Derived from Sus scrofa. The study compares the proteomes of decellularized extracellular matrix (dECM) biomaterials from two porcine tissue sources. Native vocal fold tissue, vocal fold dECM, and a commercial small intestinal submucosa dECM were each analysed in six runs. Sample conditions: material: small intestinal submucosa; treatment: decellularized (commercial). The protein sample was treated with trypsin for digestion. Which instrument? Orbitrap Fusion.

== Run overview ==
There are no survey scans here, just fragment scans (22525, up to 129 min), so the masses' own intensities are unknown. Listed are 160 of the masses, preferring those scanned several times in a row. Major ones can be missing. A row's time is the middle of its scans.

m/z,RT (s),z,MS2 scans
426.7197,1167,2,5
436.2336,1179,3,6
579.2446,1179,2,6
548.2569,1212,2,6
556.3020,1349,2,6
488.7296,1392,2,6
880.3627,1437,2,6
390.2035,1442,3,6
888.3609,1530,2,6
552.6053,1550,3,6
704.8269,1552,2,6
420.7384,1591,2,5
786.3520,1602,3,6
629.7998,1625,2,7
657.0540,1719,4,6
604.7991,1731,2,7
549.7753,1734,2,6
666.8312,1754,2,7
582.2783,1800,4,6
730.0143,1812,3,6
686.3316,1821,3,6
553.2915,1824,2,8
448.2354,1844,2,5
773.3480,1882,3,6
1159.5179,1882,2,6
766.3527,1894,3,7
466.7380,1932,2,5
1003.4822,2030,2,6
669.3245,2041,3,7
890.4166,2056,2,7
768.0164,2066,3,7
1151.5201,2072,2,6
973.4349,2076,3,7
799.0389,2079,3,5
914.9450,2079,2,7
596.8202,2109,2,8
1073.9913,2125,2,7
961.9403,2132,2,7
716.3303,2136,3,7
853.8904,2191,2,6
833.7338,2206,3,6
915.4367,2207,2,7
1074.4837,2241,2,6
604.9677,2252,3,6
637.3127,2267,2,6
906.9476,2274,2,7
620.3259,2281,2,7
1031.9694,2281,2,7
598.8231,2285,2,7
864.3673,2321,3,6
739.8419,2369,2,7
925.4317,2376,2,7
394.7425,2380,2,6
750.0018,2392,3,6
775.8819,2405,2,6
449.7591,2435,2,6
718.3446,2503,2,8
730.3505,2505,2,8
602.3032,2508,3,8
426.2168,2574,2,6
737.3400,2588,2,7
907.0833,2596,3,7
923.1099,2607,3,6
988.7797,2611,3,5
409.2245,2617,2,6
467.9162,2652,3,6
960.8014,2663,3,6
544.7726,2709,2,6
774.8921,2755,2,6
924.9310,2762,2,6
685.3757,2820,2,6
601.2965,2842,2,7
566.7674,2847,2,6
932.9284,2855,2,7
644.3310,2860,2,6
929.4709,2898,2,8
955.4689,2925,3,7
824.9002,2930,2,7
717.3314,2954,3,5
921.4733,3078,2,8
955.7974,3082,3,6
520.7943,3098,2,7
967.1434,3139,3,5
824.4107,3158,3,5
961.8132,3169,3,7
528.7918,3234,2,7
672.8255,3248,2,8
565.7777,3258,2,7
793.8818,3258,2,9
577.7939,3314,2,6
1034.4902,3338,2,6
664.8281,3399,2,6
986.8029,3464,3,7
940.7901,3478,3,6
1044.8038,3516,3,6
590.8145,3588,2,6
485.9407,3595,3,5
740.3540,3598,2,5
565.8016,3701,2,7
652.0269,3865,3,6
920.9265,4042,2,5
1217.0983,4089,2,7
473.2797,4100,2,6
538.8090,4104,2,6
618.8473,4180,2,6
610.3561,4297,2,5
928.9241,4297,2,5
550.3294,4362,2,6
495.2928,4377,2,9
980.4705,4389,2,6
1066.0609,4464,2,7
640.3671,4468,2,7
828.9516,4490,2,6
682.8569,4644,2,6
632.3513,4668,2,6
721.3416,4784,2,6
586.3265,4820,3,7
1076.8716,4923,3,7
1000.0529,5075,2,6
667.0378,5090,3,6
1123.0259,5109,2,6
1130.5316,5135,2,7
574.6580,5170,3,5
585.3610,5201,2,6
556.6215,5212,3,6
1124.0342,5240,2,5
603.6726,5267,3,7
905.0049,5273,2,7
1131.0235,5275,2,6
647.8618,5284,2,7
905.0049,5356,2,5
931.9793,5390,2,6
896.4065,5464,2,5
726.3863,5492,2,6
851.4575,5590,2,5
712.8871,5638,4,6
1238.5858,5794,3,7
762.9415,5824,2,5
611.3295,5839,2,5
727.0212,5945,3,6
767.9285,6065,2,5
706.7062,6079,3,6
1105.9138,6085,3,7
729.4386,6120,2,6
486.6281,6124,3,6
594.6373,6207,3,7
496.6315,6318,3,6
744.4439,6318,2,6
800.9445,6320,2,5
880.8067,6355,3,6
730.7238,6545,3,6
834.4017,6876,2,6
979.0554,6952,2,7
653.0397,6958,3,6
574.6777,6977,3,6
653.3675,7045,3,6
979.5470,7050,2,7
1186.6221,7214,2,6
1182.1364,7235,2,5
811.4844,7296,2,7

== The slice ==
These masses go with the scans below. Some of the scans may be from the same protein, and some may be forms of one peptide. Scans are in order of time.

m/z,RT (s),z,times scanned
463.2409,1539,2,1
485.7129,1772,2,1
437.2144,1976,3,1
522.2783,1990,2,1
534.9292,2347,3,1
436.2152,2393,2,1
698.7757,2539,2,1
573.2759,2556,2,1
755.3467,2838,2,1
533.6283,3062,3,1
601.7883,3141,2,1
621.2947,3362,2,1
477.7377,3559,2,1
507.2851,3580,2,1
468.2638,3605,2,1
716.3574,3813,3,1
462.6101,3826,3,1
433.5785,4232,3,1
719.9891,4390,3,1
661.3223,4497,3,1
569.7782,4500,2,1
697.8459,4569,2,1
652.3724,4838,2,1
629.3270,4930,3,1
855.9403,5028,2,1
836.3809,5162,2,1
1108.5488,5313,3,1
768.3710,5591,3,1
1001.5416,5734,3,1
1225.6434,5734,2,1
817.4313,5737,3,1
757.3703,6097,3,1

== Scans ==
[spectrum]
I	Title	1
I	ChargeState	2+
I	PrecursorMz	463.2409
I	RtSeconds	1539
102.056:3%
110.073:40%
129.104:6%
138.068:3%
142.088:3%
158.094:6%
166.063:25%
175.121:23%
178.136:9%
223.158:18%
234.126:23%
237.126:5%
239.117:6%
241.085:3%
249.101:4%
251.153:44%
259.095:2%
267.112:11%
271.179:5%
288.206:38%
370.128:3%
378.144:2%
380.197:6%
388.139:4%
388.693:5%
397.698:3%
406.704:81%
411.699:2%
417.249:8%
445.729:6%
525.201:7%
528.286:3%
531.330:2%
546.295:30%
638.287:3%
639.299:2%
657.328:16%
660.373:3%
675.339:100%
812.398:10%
Top hit: LHEEELR [high, 99%]
Peak assignments:
- 102.056: E immonium
- 110.073: H immonium
- 158.094: y1-NH3
- 175.121: y1
- 223.158: a2
- 239.117: int HE-CO
- 241.085: int EE-H2O
- 249.101: int HE-H2O
- 251.153: b2
- 259.095: int EE
- 267.112: int HE
- 271.179: y2-NH3
- 288.206: y2
- 370.128: int EEE-H2O
- 380.197: b3
- 388.139: int EEE
- 397.698: y6-H2O^2
- 406.704: y6^2
- 417.249: y3
- 525.201: int HEEE
- 528.286: y4-H2O
- 546.295: y4
- 638.287: b5
- 657.328: y5-H2O
- 675.339: y5
- 812.398: y6

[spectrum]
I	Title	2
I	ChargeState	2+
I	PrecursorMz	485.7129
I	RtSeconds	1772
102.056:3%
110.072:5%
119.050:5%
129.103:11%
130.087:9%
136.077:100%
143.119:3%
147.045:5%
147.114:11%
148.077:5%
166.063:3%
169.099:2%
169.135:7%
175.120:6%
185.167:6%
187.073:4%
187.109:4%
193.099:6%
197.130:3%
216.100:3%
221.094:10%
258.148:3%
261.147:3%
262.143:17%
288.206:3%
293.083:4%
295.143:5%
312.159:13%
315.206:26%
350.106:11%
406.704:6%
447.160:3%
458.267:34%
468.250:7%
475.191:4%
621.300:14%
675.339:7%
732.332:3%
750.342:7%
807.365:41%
Top hit: YGEM[Dioxidation]PVDK [fairly high, 90%]
Peak assignments:
- 102.056: E immonium
- 129.103: y1-H2O
- 130.087: y1-NH3
- 136.077: Y immonium
- 147.114: y1
- 169.135: int PV-CO
- 187.073: int GE
- 193.099: a2
- 197.130: int PV
- 221.094: b2
- 262.143: y2
- 293.083: int EM[Dioxidation]
- 312.159: int PVD
- 350.106: int GEM[Dioxidation]
- 447.160: int GEM[Dioxidation]P
- 458.267: y4
- 475.191: int M[Dioxidation]PVD
- 621.300: y5
- 732.332: y6-H2O
- 750.342: y6
- 807.365: y7

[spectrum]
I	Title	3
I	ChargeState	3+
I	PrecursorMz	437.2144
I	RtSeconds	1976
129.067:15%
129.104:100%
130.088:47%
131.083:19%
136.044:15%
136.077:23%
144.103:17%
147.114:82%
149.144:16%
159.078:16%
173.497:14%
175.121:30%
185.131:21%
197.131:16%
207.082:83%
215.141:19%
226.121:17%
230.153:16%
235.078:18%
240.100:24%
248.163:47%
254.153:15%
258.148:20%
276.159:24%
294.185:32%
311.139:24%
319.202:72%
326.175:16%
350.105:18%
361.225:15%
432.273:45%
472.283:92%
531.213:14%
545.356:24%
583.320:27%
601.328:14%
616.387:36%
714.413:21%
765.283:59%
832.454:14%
Top hit: M[Dioxidation]ADKDGDLIATK [fairly high, 90%]
Peak assignments:
- 129.104: y1-H2O
- 130.088: y1-NH3
- 136.044: a1
- 147.114: y1
- 207.082: a2
- 230.153: y2-H2O
- 235.078: b2
- 248.163: y2
- 319.202: y3
- 350.105: b3
- 765.283: b7
- 832.454: y8

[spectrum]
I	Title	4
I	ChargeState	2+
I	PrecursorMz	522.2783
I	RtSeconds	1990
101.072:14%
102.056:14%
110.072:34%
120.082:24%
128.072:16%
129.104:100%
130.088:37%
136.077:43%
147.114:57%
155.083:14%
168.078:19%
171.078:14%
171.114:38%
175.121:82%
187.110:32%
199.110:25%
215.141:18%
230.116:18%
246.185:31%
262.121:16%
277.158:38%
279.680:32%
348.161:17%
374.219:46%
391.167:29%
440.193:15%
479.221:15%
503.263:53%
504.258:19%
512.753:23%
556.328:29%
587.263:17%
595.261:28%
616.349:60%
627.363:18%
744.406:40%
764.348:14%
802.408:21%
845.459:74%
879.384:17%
Top hit: TPTQLEGAAR [high, 98%]
Peak assignments:
- 101.072: Q immonium
- 102.056: E immonium
- 171.114: a2
- 175.121: y1
- 199.110: b2
- 374.219: y4
- 503.263: y5
- 616.349: y6
- 744.406: y7
- 845.459: y8

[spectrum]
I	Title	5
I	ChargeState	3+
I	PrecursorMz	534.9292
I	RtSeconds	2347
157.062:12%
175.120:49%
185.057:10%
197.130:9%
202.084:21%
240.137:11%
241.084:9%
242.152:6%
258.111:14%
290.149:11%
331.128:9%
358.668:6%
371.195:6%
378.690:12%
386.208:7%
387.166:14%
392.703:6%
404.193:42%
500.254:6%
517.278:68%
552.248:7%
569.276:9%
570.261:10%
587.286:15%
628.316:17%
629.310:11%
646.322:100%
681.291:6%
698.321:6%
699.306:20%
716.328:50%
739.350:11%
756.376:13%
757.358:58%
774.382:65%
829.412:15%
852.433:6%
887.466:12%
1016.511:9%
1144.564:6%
Top hit: SNEKQELQELNDR [high, 99%]
Peak assignments:
- 175.120: y1
- 185.057: b2-NH3
- 202.084: b2
- 242.152: int LQ
- 258.111: int QE
- 290.149: y2
- 331.128: b3
- 358.668: b6^2
- 371.195: int QEL
- 378.690: y6-H2O^2
- 386.208: int EKQ
- 387.166: y3-NH3
- 404.193: y3
- 500.254: y4-NH3
- 517.278: y4
- 569.276: b5-H2O
- 570.261: b5-NH3
- 587.286: b5
- 628.316: y5-H2O
- 646.322: y5
- 698.321: b6-H2O
- 699.306: b6-NH3
- 716.328: b6
- 756.376: y6-H2O
- 757.358: y6-NH3
- 774.382: y6
- 829.412: b7
- 887.466: y7
- 1016.511: y8
- 1144.564: y9

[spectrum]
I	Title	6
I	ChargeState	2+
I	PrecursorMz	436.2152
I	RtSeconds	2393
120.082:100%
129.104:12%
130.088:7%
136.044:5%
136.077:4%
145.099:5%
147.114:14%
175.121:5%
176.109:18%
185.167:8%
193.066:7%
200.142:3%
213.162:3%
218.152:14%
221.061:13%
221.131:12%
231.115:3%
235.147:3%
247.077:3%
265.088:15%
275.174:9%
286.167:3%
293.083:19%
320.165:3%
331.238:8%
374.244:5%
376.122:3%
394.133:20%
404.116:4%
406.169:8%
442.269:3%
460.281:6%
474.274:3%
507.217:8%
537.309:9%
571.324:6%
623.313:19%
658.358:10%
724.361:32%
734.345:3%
Top hit: FTM[Dioxidation]ELAK [fairly high, 90%]
Peak assignments:
- 120.082: F immonium
- 129.104: y1-H2O
- 130.088: y1-NH3
- 147.114: y1
- 200.142: y2-H2O
- 218.152: y2
- 221.131: a2
- 231.115: b2-H2O
- 247.077: int TM[Dioxidation]-H2O
- 265.088: int TM[Dioxidation]
- 293.083: int M[Dioxidation]E
- 331.238: y3
- 376.122: int TM[Dioxidation]E-H2O
- 394.133: int TM[Dioxidation]E
- 406.169: int M[Dioxidation]EL
- 442.269: y4-H2O
- 460.281: y4
- 507.217: int TM[Dioxidation]EL
- 623.313: y5
- 724.361: y6

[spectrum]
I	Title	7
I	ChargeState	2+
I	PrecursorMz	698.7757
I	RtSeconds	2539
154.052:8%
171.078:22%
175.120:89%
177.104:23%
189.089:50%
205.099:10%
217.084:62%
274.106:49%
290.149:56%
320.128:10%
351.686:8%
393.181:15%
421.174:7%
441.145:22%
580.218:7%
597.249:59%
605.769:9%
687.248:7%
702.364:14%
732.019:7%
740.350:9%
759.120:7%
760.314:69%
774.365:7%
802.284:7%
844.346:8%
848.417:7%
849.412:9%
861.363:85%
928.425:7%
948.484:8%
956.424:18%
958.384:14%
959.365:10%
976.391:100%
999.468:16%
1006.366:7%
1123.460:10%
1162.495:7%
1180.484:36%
Top hit: SEGFDTYRC[Trioxidation]DR [fairly high, 90%]
Peak assignments:
- 175.120: y1
- 177.104: int GF-CO
- 189.089: a2
- 205.099: int GF
- 217.084: b2
- 274.106: b3
- 290.149: y2
- 320.128: int GFD
- 393.181: a4
- 421.174: b4
- 441.145: y3
- 580.218: y4-NH3
- 597.249: y4
- 760.314: y5
- 861.363: y6
- 928.425: a8
- 956.424: b8
- 958.384: y7-H2O
- 959.365: y7-NH3
- 976.391: y7
- 1123.460: y8
- 1180.484: y9

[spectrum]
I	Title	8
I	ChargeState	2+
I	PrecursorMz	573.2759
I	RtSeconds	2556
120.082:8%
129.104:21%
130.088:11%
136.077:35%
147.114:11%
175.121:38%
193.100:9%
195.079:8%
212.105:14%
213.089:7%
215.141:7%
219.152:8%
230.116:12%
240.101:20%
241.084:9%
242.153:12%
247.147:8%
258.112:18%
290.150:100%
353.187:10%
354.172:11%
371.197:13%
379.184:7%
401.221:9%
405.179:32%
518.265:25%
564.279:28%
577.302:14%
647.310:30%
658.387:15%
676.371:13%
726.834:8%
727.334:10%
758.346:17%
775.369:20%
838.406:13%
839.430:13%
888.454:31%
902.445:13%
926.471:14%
Top hit: QELQELN[Deamidated]DR [high, 99%]
Peak assignments:
- 175.121: y1
- 230.116: a2
- 240.101: b2-H2O
- 241.084: b2-NH3
- 242.153: int LQ
- 258.112: b2
- 290.150: y2
- 353.187: b3-H2O
- 354.172: b3-NH3
- 371.197: b3
- 379.184: y6-H2O^2
- 405.179: y3
- 518.265: y4
- 564.279: p-H2O^2
- 647.310: y5
- 758.346: y6-NH3
- 775.369: y6
- 838.406: b7-H2O
- 888.454: y7

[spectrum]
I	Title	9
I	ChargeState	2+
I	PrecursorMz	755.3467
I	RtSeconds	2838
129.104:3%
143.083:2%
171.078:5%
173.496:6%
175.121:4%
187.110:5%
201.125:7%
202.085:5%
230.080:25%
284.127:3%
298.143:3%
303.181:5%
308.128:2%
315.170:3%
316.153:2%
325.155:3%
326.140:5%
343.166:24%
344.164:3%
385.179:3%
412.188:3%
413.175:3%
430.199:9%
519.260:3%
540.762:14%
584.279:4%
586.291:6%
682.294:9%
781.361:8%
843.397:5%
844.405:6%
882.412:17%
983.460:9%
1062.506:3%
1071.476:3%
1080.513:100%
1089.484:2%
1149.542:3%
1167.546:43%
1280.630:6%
Top hit: NDLSPTTVM[Dioxidation]SEGAR [fairly high, 90%]
Peak assignments:
- 175.121: y1
- 201.125: int LS
- 202.085: a2
- 230.080: b2
- 298.143: int DLS-H2O
- 303.181: y3
- 315.170: a3
- 316.153: int DLS
- 325.155: b3-H2O
- 326.140: b3-NH3
- 343.166: b3
- 412.188: b4-H2O
- 413.175: b4-NH3
- 430.199: b4
- 519.260: y5
- 540.762: y10^2
- 584.279: y11^2
- 682.294: y6
- 781.361: y7
- 882.412: y8
- 983.460: y9
- 1062.506: y10-H2O
- 1080.513: y10
- 1149.542: y11-H2O
- 1167.546: y11
- 1280.630: y12

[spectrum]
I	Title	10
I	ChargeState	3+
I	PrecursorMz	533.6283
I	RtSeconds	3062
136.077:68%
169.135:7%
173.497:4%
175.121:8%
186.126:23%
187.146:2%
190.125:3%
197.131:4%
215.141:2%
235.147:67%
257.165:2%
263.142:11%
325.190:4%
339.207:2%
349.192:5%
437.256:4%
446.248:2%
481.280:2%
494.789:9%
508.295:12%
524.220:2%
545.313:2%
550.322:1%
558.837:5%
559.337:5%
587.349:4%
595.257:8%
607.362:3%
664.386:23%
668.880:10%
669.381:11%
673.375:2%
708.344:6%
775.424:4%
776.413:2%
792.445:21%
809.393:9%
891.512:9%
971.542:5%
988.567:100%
Top hit: YVYGKPVQGVAYVR [high, 99%]
Peak assignments:
- 136.077: Y immonium
- 169.135: int PV-CO
- 175.121: y1
- 186.126: int GK
- 197.131: int PV
- 235.147: a2
- 257.165: y2-NH3
- 263.142: b2
- 325.190: int PVQ
- 349.192: int YGK
- 437.256: y3
- 446.248: int YGKP
- 481.280: int PVQGV
- 494.789: y9^2
- 508.295: y4
- 550.322: y10-NH3^2
- 558.837: y10^2
- 559.337: y10^2 isotope
- 587.349: y11^2
- 607.362: y5
- 664.386: y6
- 668.880: y12^2
- 669.381: y12^2 isotope
- 775.424: y7-NH3
- 792.445: y7
- 891.512: y8
- 971.542: y9-NH3
- 988.567: y9

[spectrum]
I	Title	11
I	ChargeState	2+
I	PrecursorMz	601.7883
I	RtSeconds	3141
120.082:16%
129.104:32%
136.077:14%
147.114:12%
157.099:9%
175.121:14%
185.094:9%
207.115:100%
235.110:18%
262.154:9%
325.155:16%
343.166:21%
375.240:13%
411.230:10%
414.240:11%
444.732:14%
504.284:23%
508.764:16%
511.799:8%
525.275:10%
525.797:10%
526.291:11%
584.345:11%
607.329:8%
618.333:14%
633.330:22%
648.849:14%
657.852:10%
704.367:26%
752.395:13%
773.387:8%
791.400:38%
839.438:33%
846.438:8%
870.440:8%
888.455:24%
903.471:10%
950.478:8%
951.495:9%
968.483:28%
Top hit: SFESNLNTYK [high, 99%]
Peak assignments:
- 120.082: F immonium
- 129.104: y1-H2O
- 136.077: Y immonium
- 147.114: y1
- 207.115: a2
- 235.110: b2
- 411.230: y3
- 525.275: y4
- 839.438: y7
- 950.478: y8-H2O
- 968.483: y8

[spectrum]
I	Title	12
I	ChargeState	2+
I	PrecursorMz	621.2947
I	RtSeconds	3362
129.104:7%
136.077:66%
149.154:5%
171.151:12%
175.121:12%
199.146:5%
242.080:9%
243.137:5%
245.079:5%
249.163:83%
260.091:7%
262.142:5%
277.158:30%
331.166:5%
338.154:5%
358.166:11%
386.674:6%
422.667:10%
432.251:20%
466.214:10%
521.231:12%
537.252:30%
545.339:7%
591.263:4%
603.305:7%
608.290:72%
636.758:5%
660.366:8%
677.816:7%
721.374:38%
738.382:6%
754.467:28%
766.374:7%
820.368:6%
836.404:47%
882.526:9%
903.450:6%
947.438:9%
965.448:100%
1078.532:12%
Top hit: YLEDIAAQM[Dioxidation]R [fairly high, 90%]
Peak assignments:
- 136.077: Y immonium
- 175.121: y1
- 243.137: int LE
- 245.079: int ED
- 249.163: a2
- 277.158: b2
- 338.154: y2
- 358.166: int LED
- 466.214: y3
- 521.231: b4
- 537.252: y4
- 591.263: y5-NH3
- 608.290: y5
- 721.374: y6
- 836.404: y7
- 947.438: y8-H2O
- 965.448: y8
- 1078.532: y9

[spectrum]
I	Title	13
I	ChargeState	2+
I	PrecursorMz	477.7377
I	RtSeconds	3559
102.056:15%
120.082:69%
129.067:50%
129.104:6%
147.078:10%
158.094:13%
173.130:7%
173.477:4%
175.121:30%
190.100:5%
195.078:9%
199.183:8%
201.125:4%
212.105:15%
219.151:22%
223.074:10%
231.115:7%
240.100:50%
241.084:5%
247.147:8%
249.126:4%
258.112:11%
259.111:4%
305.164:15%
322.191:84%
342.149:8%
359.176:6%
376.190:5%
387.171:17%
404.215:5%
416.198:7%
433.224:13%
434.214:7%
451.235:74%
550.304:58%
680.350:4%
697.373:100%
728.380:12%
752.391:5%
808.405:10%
Top hit: EQFVEFR [high, 99%]
Peak assignments:
- 102.056: a1
- 120.082: F immonium
- 158.094: y1-NH3
- 175.121: y1
- 219.151: int FV-CO
- 240.100: b2-H2O
- 241.084: b2-NH3
- 247.147: int FV
- 258.112: b2
- 305.164: y2-NH3
- 322.191: y2
- 376.190: int FVE
- 387.171: b3-H2O
- 404.215: y6-H2O^2
- 433.224: y3-H2O
- 451.235: y3
- 550.304: y4
- 680.350: y5-NH3
- 697.373: y5
- 808.405: y6-NH3

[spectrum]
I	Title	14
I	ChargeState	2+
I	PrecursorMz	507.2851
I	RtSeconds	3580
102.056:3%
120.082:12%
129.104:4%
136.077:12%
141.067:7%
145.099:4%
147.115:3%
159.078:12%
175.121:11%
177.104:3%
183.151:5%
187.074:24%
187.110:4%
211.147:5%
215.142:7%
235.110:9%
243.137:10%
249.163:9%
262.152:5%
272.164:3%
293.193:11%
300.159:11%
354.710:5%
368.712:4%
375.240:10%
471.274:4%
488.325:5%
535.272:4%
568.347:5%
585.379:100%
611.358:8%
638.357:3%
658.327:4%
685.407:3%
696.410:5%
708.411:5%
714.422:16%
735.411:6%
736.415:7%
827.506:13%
Top hit: GELEPILSR [high, 99%]
Peak assignments:
- 102.056: E immonium
- 159.078: a2
- 175.121: y1
- 183.151: int PI-CO
- 187.074: b2
- 211.147: int PI
- 215.142: int EL-CO
- 243.137: int EL
- 262.152: y2
- 272.164: a3
- 293.193: y5^2
- 300.159: b3
- 375.240: y3
- 488.325: y4
- 568.347: y5-NH3
- 585.379: y5
- 696.410: y6-H2O
- 714.422: y6
- 827.506: y7

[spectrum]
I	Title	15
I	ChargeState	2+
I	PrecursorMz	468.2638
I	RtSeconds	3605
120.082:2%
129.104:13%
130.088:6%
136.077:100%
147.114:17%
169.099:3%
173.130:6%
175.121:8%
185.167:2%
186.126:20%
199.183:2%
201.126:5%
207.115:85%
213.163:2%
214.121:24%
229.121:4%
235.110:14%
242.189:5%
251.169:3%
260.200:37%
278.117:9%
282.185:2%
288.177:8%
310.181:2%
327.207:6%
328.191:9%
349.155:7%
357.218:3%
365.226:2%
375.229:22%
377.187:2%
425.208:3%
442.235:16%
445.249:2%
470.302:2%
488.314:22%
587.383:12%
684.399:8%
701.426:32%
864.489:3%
Top hit: AYNVIDLK [high, 99%]
Peak assignments:
- 129.104: y1-H2O
- 130.088: y1-NH3
- 136.077: Y immonium
- 147.114: y1
- 185.167: int VI-CO
- 186.126: int NV-CO
- 201.126: int ID-CO
- 207.115: a2
- 213.163: int VI
- 214.121: int NV
- 229.121: int ID
- 235.110: b2
- 242.189: y2-H2O
- 260.200: y2
- 278.117: int YN
- 327.207: int NVI
- 328.191: int VID
- 349.155: b3
- 357.218: y3-H2O
- 375.229: y3
- 377.187: int YNV
- 442.235: int NVID
- 470.302: y4-H2O
- 488.314: y4
- 587.383: y5
- 684.399: y6-NH3
- 701.426: y6
- 864.489: y7

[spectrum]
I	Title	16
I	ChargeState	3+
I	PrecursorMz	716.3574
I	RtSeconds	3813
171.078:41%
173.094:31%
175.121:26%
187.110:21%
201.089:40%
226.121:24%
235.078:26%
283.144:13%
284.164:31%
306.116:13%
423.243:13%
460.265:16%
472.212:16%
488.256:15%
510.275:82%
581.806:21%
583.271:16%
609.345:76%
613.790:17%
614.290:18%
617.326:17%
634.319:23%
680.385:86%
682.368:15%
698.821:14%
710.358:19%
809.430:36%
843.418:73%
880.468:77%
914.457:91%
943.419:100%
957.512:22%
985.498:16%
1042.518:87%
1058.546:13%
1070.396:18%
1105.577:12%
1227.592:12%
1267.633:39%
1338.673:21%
Top hit: AEATSLHVAPQGAAM[Dioxidation]AVSTFR [fairly high, 90%]
Peak assignments:
- 173.094: a2
- 175.121: y1
- 187.110: int VS
- 201.089: b2
- 226.121: int PQ
- 235.078: int AM[Dioxidation]
- 283.144: int PQG
- 306.116: int AAM[Dioxidation]
- 423.243: y3
- 510.275: y4
- 581.806: b12^2
- 609.345: y5
- 617.326: b13^2
- 634.319: y12^2
- 680.385: y6
- 682.368: a7
- 710.358: b7
- 809.430: b8
- 843.418: y7
- 880.468: b9
- 914.457: y8
- 985.498: y9
- 1042.518: y10
- 1105.577: b11
- 1267.633: y12
- 1338.673: y13

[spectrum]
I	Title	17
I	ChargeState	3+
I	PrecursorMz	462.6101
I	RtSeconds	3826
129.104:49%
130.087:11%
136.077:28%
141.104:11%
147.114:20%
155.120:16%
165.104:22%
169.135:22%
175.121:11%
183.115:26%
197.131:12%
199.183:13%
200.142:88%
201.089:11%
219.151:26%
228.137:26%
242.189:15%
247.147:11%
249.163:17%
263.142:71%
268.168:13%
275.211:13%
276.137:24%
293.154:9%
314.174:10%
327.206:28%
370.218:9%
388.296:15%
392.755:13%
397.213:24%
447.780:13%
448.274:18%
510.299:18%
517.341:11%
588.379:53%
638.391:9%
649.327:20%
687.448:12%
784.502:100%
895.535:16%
Top hit: NLVFQPVAELKK [high, 99%]
Peak assignments:
- 129.104: y1-H2O
- 130.087: y1-NH3
- 147.114: y1
- 169.135: int PV-CO
- 197.131: int PV
- 200.142: a2
- 201.089: int AE
- 219.151: int VF-CO
- 228.137: b2
- 242.189: int LK
- 247.147: int VF
- 268.168: int PVA
- 275.211: y2
- 276.137: int FQ
- 314.174: int AEL
- 327.206: b3
- 388.296: y3
- 392.755: y7^2
- 397.213: int PVAE
- 447.780: y8-H2O^2
- 448.274: y8-NH3^2
- 510.299: int PVAEL
- 517.341: y4
- 588.379: y5
- 638.391: int PVAELK
- 687.448: y6
- 784.502: y7
- 895.535: y8-NH3

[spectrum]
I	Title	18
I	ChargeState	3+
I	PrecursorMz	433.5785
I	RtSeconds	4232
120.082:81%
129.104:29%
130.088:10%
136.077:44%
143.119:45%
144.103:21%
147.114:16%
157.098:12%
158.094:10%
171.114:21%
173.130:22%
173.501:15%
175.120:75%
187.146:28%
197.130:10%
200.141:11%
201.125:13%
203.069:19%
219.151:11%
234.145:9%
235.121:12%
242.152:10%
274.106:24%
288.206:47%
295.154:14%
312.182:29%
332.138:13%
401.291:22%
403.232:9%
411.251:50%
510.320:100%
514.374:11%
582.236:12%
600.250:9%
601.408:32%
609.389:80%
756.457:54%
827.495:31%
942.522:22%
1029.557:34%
Top hit: VGLSDAFVVVHR [high, 99%]
Peak assignments:
- 120.082: F immonium
- 129.104: a2
- 143.119: int GL-CO
- 157.098: b2
- 158.094: y1-NH3
- 171.114: int GL
- 173.130: int LS-CO
- 175.120: y1
- 201.125: int LS
- 203.069: int SD
- 274.106: int SDA
- 295.154: y2-NH3
- 312.182: y2
- 411.251: y3
- 510.320: y4
- 609.389: y5
- 756.457: y6
- 827.495: y7
- 942.522: y8
- 1029.557: y9

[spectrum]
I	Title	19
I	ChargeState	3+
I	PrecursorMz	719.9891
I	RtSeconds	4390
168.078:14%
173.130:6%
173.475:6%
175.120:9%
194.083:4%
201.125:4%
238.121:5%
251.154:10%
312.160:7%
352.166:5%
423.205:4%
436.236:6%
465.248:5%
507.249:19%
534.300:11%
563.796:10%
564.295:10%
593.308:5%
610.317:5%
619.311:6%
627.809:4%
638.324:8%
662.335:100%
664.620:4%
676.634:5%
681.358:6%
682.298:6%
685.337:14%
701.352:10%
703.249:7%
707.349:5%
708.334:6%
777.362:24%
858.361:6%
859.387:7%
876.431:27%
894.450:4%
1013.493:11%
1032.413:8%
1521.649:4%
Top hit: unidentified

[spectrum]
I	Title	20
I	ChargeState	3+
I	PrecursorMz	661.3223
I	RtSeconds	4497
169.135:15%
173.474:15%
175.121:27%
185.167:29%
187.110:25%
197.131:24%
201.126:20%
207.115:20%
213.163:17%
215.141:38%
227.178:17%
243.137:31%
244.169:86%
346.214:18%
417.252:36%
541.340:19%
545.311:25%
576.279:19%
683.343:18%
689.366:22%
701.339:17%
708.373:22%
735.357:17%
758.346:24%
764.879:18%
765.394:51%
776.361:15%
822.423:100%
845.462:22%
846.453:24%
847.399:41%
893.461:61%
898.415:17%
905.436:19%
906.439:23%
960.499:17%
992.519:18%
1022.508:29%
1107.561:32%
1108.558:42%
Top hit: ELEEQFALEAGGYQAGAAK [high, 99%]
Peak assignments:
- 201.126: y2-NH3
- 215.141: a2
- 243.137: b2
- 346.214: y4
- 417.252: y5
- 545.311: y6
- 708.373: y7
- 758.346: b6-H2O
- 765.394: y8
- 776.361: b6
- 822.423: y9
- 847.399: b7
- 893.461: y10
- 1022.508: y11

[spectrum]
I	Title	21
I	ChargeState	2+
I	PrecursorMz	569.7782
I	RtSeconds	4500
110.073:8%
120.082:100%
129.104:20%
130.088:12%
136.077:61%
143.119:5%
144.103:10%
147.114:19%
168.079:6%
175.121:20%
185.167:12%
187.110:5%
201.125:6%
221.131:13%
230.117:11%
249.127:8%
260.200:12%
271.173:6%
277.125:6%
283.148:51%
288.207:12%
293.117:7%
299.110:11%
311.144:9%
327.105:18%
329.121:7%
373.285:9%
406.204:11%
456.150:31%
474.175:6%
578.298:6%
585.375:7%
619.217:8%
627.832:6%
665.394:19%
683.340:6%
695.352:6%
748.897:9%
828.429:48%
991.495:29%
Top hit: FYM[Dioxidation]YEILK [low, 45%]; FYM[Dioxidation]YELLK [low, 45%]
The sequence fits with Ile and with Leu.
Peak assignments (top candidate):
- 120.082: F immonium
- 129.104: y1-H2O
- 130.088: y1-NH3
- 136.077: Y immonium
- 147.114: y1
- 260.200: y2
- 283.148: a2
- 293.117: int YE
- 299.110: int YM[Dioxidation]-CO
- 311.144: b2
- 327.105: int YM[Dioxidation]
- 373.285: y3
- 406.204: y6-NH3^2
- 456.150: int M[Dioxidation]YE
- 474.175: b3
- 619.217: int YM[Dioxidation]YE
- 665.394: y5
- 828.429: y6
- 991.495: y7

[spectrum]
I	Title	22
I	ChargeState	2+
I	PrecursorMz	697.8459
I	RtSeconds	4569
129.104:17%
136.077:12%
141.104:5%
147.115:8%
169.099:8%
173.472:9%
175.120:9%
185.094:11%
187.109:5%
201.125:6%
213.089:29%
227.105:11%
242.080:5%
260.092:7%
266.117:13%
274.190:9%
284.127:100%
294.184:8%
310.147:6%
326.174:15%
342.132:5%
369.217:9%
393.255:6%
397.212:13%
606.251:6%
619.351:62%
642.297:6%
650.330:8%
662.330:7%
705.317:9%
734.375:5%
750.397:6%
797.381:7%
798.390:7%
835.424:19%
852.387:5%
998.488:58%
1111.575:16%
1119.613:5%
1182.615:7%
Top hit: DPAIYTDPEVFK [high, 99%]
Peak assignments:
- 129.104: y1-H2O
- 136.077: Y immonium
- 141.104: int PA-CO
- 147.115: y1
- 169.099: int PA
- 185.094: a2
- 213.089: b2
- 227.105: int PE
- 266.117: b3-H2O
- 284.127: b3
- 294.184: y2
- 326.174: int PEV
- 342.132: int DPE
- 369.217: a4
- 393.255: y3
- 397.212: b4
- 619.351: y5
- 734.375: y6
- 835.424: y7
- 998.488: y8
- 1111.575: y9
- 1182.615: y10

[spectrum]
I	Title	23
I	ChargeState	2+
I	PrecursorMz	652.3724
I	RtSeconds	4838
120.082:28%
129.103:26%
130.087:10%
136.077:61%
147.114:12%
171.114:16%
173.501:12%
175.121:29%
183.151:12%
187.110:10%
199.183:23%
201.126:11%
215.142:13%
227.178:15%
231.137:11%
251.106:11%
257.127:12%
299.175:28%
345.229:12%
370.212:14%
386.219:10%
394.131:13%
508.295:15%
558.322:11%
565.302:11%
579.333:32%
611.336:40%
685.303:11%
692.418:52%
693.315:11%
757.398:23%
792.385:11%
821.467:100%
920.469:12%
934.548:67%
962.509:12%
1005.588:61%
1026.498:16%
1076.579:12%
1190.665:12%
Top hit: LGQALELAYGLR [high, 99%]
Peak assignments:
- 136.077: Y immonium
- 171.114: b2
- 175.121: y1
- 257.127: int GQA
- 299.175: b3
- 345.229: y3
- 370.212: b4
- 508.295: y4
- 558.322: y10-H2O^2
- 579.333: y5
- 692.418: y6
- 821.467: y7
- 934.548: y8
- 1005.588: y9
- 1190.665: y11

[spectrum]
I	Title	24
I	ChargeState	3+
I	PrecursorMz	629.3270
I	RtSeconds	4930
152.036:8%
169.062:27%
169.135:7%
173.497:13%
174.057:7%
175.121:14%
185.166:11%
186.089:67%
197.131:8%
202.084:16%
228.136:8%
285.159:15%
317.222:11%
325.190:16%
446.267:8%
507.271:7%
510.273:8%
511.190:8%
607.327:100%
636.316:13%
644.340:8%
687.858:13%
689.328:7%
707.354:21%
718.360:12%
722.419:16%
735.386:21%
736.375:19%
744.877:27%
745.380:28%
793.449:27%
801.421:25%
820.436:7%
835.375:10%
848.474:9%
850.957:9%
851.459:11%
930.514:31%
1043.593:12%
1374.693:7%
Top hit: GQVLNSDELHALYEGLK [high, 99%]
Peak assignments:
- 169.062: b2-NH3
- 186.089: b2
- 202.084: int NS
- 228.136: int QV
- 285.159: b3
- 317.222: y3
- 446.267: y4
- 644.340: y11^2
- 687.858: y12^2
- 722.419: y6
- 744.877: y13^2
- 745.380: y13^2 isotope
- 793.449: y7
- 801.421: y14^2
- 850.957: y15^2
- 851.459: y15^2 isotope
- 930.514: y8
- 1043.593: y9
- 1374.693: y12

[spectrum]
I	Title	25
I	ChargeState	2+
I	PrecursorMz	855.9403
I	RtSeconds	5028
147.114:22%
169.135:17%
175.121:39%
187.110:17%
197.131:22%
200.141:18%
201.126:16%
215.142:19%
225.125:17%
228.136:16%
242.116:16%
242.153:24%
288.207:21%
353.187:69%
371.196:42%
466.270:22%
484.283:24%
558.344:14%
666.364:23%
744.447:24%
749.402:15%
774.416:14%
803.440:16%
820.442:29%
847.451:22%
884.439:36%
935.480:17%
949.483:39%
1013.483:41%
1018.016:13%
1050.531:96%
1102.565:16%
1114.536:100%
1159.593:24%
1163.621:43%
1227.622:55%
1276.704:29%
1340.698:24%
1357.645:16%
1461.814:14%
Top hit: ELQLLTEAM[Oxidation]YTNLR [high, 99%]
Peak assignments:
- 175.121: y1
- 200.141: int NL-CO
- 215.142: a2
- 225.125: b2-H2O
- 228.136: int NL
- 242.153: int LQ
- 288.207: y2
- 353.187: b3-H2O
- 371.196: b3
- 466.270: b4-H2O
- 484.283: b4
- 666.364: y5
- 749.402: y6-CH4SO
- 820.442: y7-CH4SO
- 884.439: y7
- 949.483: y8-CH4SO
- 1013.483: y8
- 1050.531: y9-CH4SO
- 1114.536: y9
- 1163.621: y10-CH4SO
- 1227.622: y10
- 1276.704: y11-CH4SO
- 1340.698: y11

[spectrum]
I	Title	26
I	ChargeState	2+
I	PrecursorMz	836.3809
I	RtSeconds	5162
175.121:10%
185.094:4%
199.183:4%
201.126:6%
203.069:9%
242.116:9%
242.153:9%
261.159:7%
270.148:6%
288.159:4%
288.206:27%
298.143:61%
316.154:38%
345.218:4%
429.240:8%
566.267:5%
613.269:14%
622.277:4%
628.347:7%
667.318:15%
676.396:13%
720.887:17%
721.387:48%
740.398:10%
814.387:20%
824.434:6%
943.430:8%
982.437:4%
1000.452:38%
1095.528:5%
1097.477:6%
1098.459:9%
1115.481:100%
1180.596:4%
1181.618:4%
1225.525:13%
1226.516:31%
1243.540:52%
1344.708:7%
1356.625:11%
Top hit: DSLLQDGEFTM[Dioxidation]DLR [fairly high, 90%]
Peak assignments:
- 175.121: y1
- 201.126: int SL
- 203.069: b2
- 242.153: int LQ
- 288.159: a3
- 288.206: y2
- 298.143: b3-H2O
- 316.154: b3
- 429.240: b4
- 566.267: y4
- 613.269: y10-H2O^2
- 622.277: y10^2
- 667.318: y5
- 814.387: y6
- 943.430: y7
- 982.437: y8-H2O
- 1000.452: y8
- 1097.477: y9-H2O
- 1098.459: y9-NH3
- 1115.481: y9
- 1225.525: y10-H2O
- 1226.516: y10-NH3
- 1243.540: y10
- 1356.625: y11

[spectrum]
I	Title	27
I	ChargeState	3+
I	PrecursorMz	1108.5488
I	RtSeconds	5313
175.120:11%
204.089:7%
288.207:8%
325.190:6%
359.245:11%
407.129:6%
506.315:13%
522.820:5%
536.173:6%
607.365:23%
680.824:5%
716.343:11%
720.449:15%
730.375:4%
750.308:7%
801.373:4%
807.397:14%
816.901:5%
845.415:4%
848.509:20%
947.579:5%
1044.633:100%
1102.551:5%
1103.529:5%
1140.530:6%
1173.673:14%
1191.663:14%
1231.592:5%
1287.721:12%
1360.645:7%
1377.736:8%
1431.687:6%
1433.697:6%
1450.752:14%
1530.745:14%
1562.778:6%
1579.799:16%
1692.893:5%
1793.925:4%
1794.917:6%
Top hit: LSQTSNVDKEEEAVTIEM[Dioxidation]NEPVQLTFALR [fairly high, 90%]
Peak assignments:
- 175.120: y1
- 288.207: y2
- 325.190: int PVQ
- 359.245: y3
- 407.129: int EM[Dioxidation]N
- 506.315: y4
- 522.820: y9^2
- 536.173: int EM[Dioxidation]NE
- 607.365: y5
- 680.824: b12^2
- 716.343: b13^2
- 720.449: y6
- 730.375: b7
- 807.397: b15-H2O^2
- 845.415: b8
- 848.509: y7
- 947.579: y8
- 1044.633: y9
- 1102.551: b10
- 1140.530: b20^2
- 1173.673: y10
- 1231.592: b11
- 1287.721: y11
- 1360.645: b12
- 1431.687: b13
- 1450.752: y12
- 1530.745: b14
- 1562.778: y13-NH3
- 1579.799: y13
- 1692.893: y14
- 1793.925: y15
- 1794.917: y15 isotope

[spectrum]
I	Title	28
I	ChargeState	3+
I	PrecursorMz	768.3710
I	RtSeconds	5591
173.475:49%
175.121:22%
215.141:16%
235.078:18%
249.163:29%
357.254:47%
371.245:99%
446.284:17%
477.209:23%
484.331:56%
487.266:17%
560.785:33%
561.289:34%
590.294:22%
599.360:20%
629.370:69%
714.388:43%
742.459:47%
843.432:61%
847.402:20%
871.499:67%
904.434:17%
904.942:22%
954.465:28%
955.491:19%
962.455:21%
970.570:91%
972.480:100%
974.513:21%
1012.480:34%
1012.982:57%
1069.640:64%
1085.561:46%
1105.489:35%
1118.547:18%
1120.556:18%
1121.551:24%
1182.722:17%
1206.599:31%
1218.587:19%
Top hit: AM[Dioxidation]ELLQEEELIEEDDIPVR [fairly high, 90%]
Peak assignments:
- 175.121: y1
- 235.078: b2
- 371.245: y3
- 477.209: b4
- 484.331: y4
- 590.294: b5
- 599.360: y5
- 714.388: y6
- 843.432: y7
- 847.402: b7
- 954.465: y8-H2O
- 972.480: y8
- 1085.561: y9
- 1105.489: b9

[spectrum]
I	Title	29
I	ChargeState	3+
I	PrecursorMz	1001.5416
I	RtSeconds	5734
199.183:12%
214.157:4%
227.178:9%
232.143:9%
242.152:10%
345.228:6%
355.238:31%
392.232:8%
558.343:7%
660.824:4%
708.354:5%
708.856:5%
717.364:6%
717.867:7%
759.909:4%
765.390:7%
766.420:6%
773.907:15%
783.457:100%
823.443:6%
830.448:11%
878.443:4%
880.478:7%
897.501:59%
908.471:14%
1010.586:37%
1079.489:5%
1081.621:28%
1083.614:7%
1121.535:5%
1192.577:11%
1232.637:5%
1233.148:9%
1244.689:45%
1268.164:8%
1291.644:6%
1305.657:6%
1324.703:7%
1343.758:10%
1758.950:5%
Top hit: ILQIANEGAIHQEELVYALNPQNVLGR [high, 99%]
Peak assignments:
- 199.183: a2
- 214.157: int LQ-CO
- 227.178: b2
- 232.143: y2
- 242.152: int LQ
- 345.228: y3
- 355.238: b3
- 392.232: y7^2
- 558.343: y5
- 765.390: b14-NH3^2
- 773.907: b14^2
- 783.457: y7
- 830.448: b15^2
- 880.478: y8-NH3
- 897.501: y8
- 1010.586: y9
- 1081.621: y10
- 1232.637: y22^2
- 1233.148: y22^2 isotope
- 1244.689: y11
- 1268.164: y23^2
- 1324.703: y24^2
- 1343.758: y12
- 1758.950: b16

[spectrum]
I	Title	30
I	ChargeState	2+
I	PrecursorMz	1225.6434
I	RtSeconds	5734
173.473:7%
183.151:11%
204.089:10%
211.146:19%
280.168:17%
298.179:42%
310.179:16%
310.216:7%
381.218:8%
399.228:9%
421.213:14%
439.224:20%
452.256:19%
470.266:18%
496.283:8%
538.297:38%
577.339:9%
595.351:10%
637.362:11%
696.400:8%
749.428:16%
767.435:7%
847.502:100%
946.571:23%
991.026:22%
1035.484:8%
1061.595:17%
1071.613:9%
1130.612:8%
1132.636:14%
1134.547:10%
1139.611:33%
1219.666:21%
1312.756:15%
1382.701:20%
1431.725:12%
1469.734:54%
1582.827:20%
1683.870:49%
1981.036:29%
Top hit: ATPLSPTVTLSM[Dioxidation]SADVPLVVEYK [fairly high, 90%]
Peak assignments:
- 183.151: int PL-CO
- 211.146: int PL
- 280.168: int PLS-H2O
- 298.179: int PLS
- 310.179: y2
- 310.216: int VPL
- 399.228: int TPLS
- 421.213: y3-H2O
- 439.224: y3
- 452.256: b5-H2O
- 470.266: b5
- 496.283: int PLSPT
- 538.297: y4
- 595.351: int PLSPTV
- 637.362: y5
- 749.428: b8-H2O
- 767.435: b8
- 847.502: y7
- 946.571: y8
- 991.026: y18^2
- 1061.595: y9
- 1130.612: y21-H2O^2
- 1132.636: y10
- 1139.611: y21^2
- 1219.666: y11
- 1382.701: y12
- 1469.734: y13
- 1582.827: y14
- 1683.870: y15
- 1981.036: y18

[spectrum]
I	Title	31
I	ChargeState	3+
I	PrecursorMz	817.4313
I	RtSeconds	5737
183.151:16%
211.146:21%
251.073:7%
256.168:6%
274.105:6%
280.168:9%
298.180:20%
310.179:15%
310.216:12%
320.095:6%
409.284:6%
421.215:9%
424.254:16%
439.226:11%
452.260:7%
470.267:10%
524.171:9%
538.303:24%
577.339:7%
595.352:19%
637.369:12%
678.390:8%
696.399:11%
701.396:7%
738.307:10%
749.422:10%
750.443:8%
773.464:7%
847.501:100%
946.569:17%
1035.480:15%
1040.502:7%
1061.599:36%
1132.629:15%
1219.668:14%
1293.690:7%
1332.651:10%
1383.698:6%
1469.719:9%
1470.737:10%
Top hit: ATPLSPTVTLSM[Dioxidation]SADVPLVVEYK [very low, 35%]
Peak assignments:
- 183.151: int PL-CO
- 211.146: int PL
- 251.073: int SM[Dioxidation]
- 274.105: int SAD
- 280.168: int PLS-H2O
- 298.180: int PLS
- 310.179: y2
- 310.216: int VPL
- 409.284: int VPLV
- 421.215: y3-H2O
- 424.254: y7^2
- 439.226: y3
- 470.267: b5
- 595.352: int PLSPTV
- 701.396: int PLVVEY
- 749.422: b8-H2O
- 750.443: y6
- 847.501: y7
- 946.569: y8
- 1061.599: y9
- 1132.629: y10
- 1219.668: y11
- 1469.719: y13

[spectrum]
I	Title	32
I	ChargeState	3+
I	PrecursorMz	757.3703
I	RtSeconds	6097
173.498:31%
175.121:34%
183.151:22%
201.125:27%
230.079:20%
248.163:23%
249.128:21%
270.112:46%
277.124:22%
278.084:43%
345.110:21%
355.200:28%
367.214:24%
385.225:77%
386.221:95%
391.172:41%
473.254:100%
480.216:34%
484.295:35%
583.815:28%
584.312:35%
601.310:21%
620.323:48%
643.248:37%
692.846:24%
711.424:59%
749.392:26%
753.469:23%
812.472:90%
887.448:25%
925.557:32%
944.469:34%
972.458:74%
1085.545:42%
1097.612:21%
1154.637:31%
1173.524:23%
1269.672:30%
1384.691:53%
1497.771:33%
Top hit: DGPLNM[Dioxidation]ILDDGGDLTNLVHTK [fairly high, 90%]
Peak assignments:
- 230.079: int DGG
- 248.163: y2
- 249.128: int M[Dioxidation]I-CO
- 270.112: b3
- 277.124: int M[Dioxidation]I
- 278.084: int NM[Dioxidation]
- 345.110: int DDGG
- 367.214: y3-H2O
- 385.225: y3
- 391.172: int LNM[Dioxidation]
- 480.216: b5-NH3
- 484.295: y4
- 601.310: int PLNM[Dioxidation]I
- 643.248: b6-NH3
- 692.846: y13^2
- 711.424: y6
- 749.392: y14^2
- 812.472: y7
- 887.448: y16^2
- 925.557: y8
- 944.469: y17^2
- 1097.612: y10
- 1154.637: y11
- 1173.524: b11
- 1269.672: y12
- 1384.691: y13
- 1497.771: y14

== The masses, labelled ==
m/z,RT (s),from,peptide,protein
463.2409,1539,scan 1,LHEEELR,Peripherin (A0A480NB69)
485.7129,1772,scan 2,YGEM[Dioxidation]PVDK,ILK
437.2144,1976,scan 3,M[Dioxidation]ADKDGDLIATK,CALU
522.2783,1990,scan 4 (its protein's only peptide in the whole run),TPTQLEGAAR,Metastasis-associated protein MTA2 isoform X1 (A0A480EL16) (rests on one peptide)
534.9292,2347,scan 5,SNEKQELQELNDR,a variant or close relative of Peripherin (A0A480NB69)
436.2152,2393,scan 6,FTM[Dioxidation]ELAK,GLUD1
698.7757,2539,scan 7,SEGFDTYRC[Trioxidation]DR,PCNA
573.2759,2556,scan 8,QELQELN[Deamidated]DR,a variant or close relative of Peripherin (A0A480NB69)
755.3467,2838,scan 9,NDLSPTTVM[Dioxidation]SEGAR,BLVRB
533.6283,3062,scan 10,YVYGKPVQGVAYVR,C4a anaphylatoxin (A0A8D1JAI8)
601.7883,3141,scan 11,SFESNLNTYK,ATP-dependent 6-phosphofructokinase (A0A480PMR5)
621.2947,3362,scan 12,YLEDIAAQM[Dioxidation]R,ATP-dependent 6-phosphofructokinase (A0A480PMR5)
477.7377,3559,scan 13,EQFVEFR,CALU
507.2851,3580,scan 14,GELEPILSR,Prostacyclin synthase (A0A4X1UHI7)
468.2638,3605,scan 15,AYNVIDLK,C4a anaphylatoxin (A0A8D1JAI8)
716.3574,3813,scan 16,AEATSLHVAPQGAAM[Dioxidation]AVSTFR,C8G
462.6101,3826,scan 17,NLVFQPVAELKK,ATP-dependent 6-phosphofructokinase (A0A480PMR5)
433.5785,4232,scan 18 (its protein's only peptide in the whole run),VGLSDAFVVVHR,PSI domain-containing protein (A0A4X1TQE9) (rests on one peptide)
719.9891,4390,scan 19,not assigned,-
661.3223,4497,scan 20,ELEEQFALEAGGYQAGAAK,Peripherin (A0A480NB69)
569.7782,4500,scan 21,FYM[Dioxidation]YEILK (I or L uncertain),CSNK2A2
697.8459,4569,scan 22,DPAIYTDPEVFK,Prostacyclin synthase (A0A4X1UHI7)
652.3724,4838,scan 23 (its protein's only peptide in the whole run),LGQALELAYGLR,Aldehyde dehydrogenase domain-containing protein (A0A4X1VYZ8) (rests on one peptide)
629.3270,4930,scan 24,GQVLNSDELHALYEGLK,PDXK
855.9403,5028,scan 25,ELQLLTEAM[Oxidation]YTNLR,Prostacyclin synthase (A0A4X1UHI7)
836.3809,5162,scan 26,DSLLQDGEFTM[Dioxidation]DLR,PFN1
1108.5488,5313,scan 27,LSQTSNVDKEEEAVTIEM[Dioxidation]NEPVQLTFALR,PCNA
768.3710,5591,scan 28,AM[Dioxidation]ELLQEEELIEEDDIPVR,C4a anaphylatoxin (A0A8D1JAI8)
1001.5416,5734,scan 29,ILQIANEGAIHQEELVYALNPQNVLGR,C4a anaphylatoxin (A0A8D1JAI8)
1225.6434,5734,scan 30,ATPLSPTVTLSM[Dioxidation]SADVPLVVEYK,PCNA
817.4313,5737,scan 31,ATPLSPTVTLSM[Dioxidation]SADVPLVVEYK (only a guess),"PCNA, if the peptide is right"
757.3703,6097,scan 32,DGPLNM[Dioxidation]ILDDGGDLTNLVHTK,AHCY

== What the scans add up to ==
- Scans 1, 5, 8 and 20: 4 peptides of Peripherin (A0A480NB69) or of its close relatives.
- Scans 3 and 13: 2 peptides of Calumenin (CALU, A0A8D1ZIL3). These scans cover residues 223-234 and 296-302 of its 376 residues.
- Scans 7, 27 and 30: 3 peptides of DNA sliding clamp PCNA (PCNA, A0A8W4FQE3). These scans cover residues 65-75, 193-221 and 229-251 of its 272 residues. Scan 31 may belong here too.
- Scans 10, 15, 28 and 29: 4 peptides of C4a anaphylatoxin (A0A8D1JAI8). These scans cover residues 270-283, 755-773, 928-954 and 1380-1387 of its 1791 residues.
- Scans 11, 12 and 17: 3 peptides of ATP-dependent 6-phosphofructokinase (A0A480PMR5). These scans cover residues 377-386, 478-487 and 717-728 of its 781 residues.
- Scans 14, 22 and 25: 3 peptides of Prostacyclin synthase (A0A4X1UHI7). These scans cover residues 142-155, 325-333 and 408-419 of its 514 residues.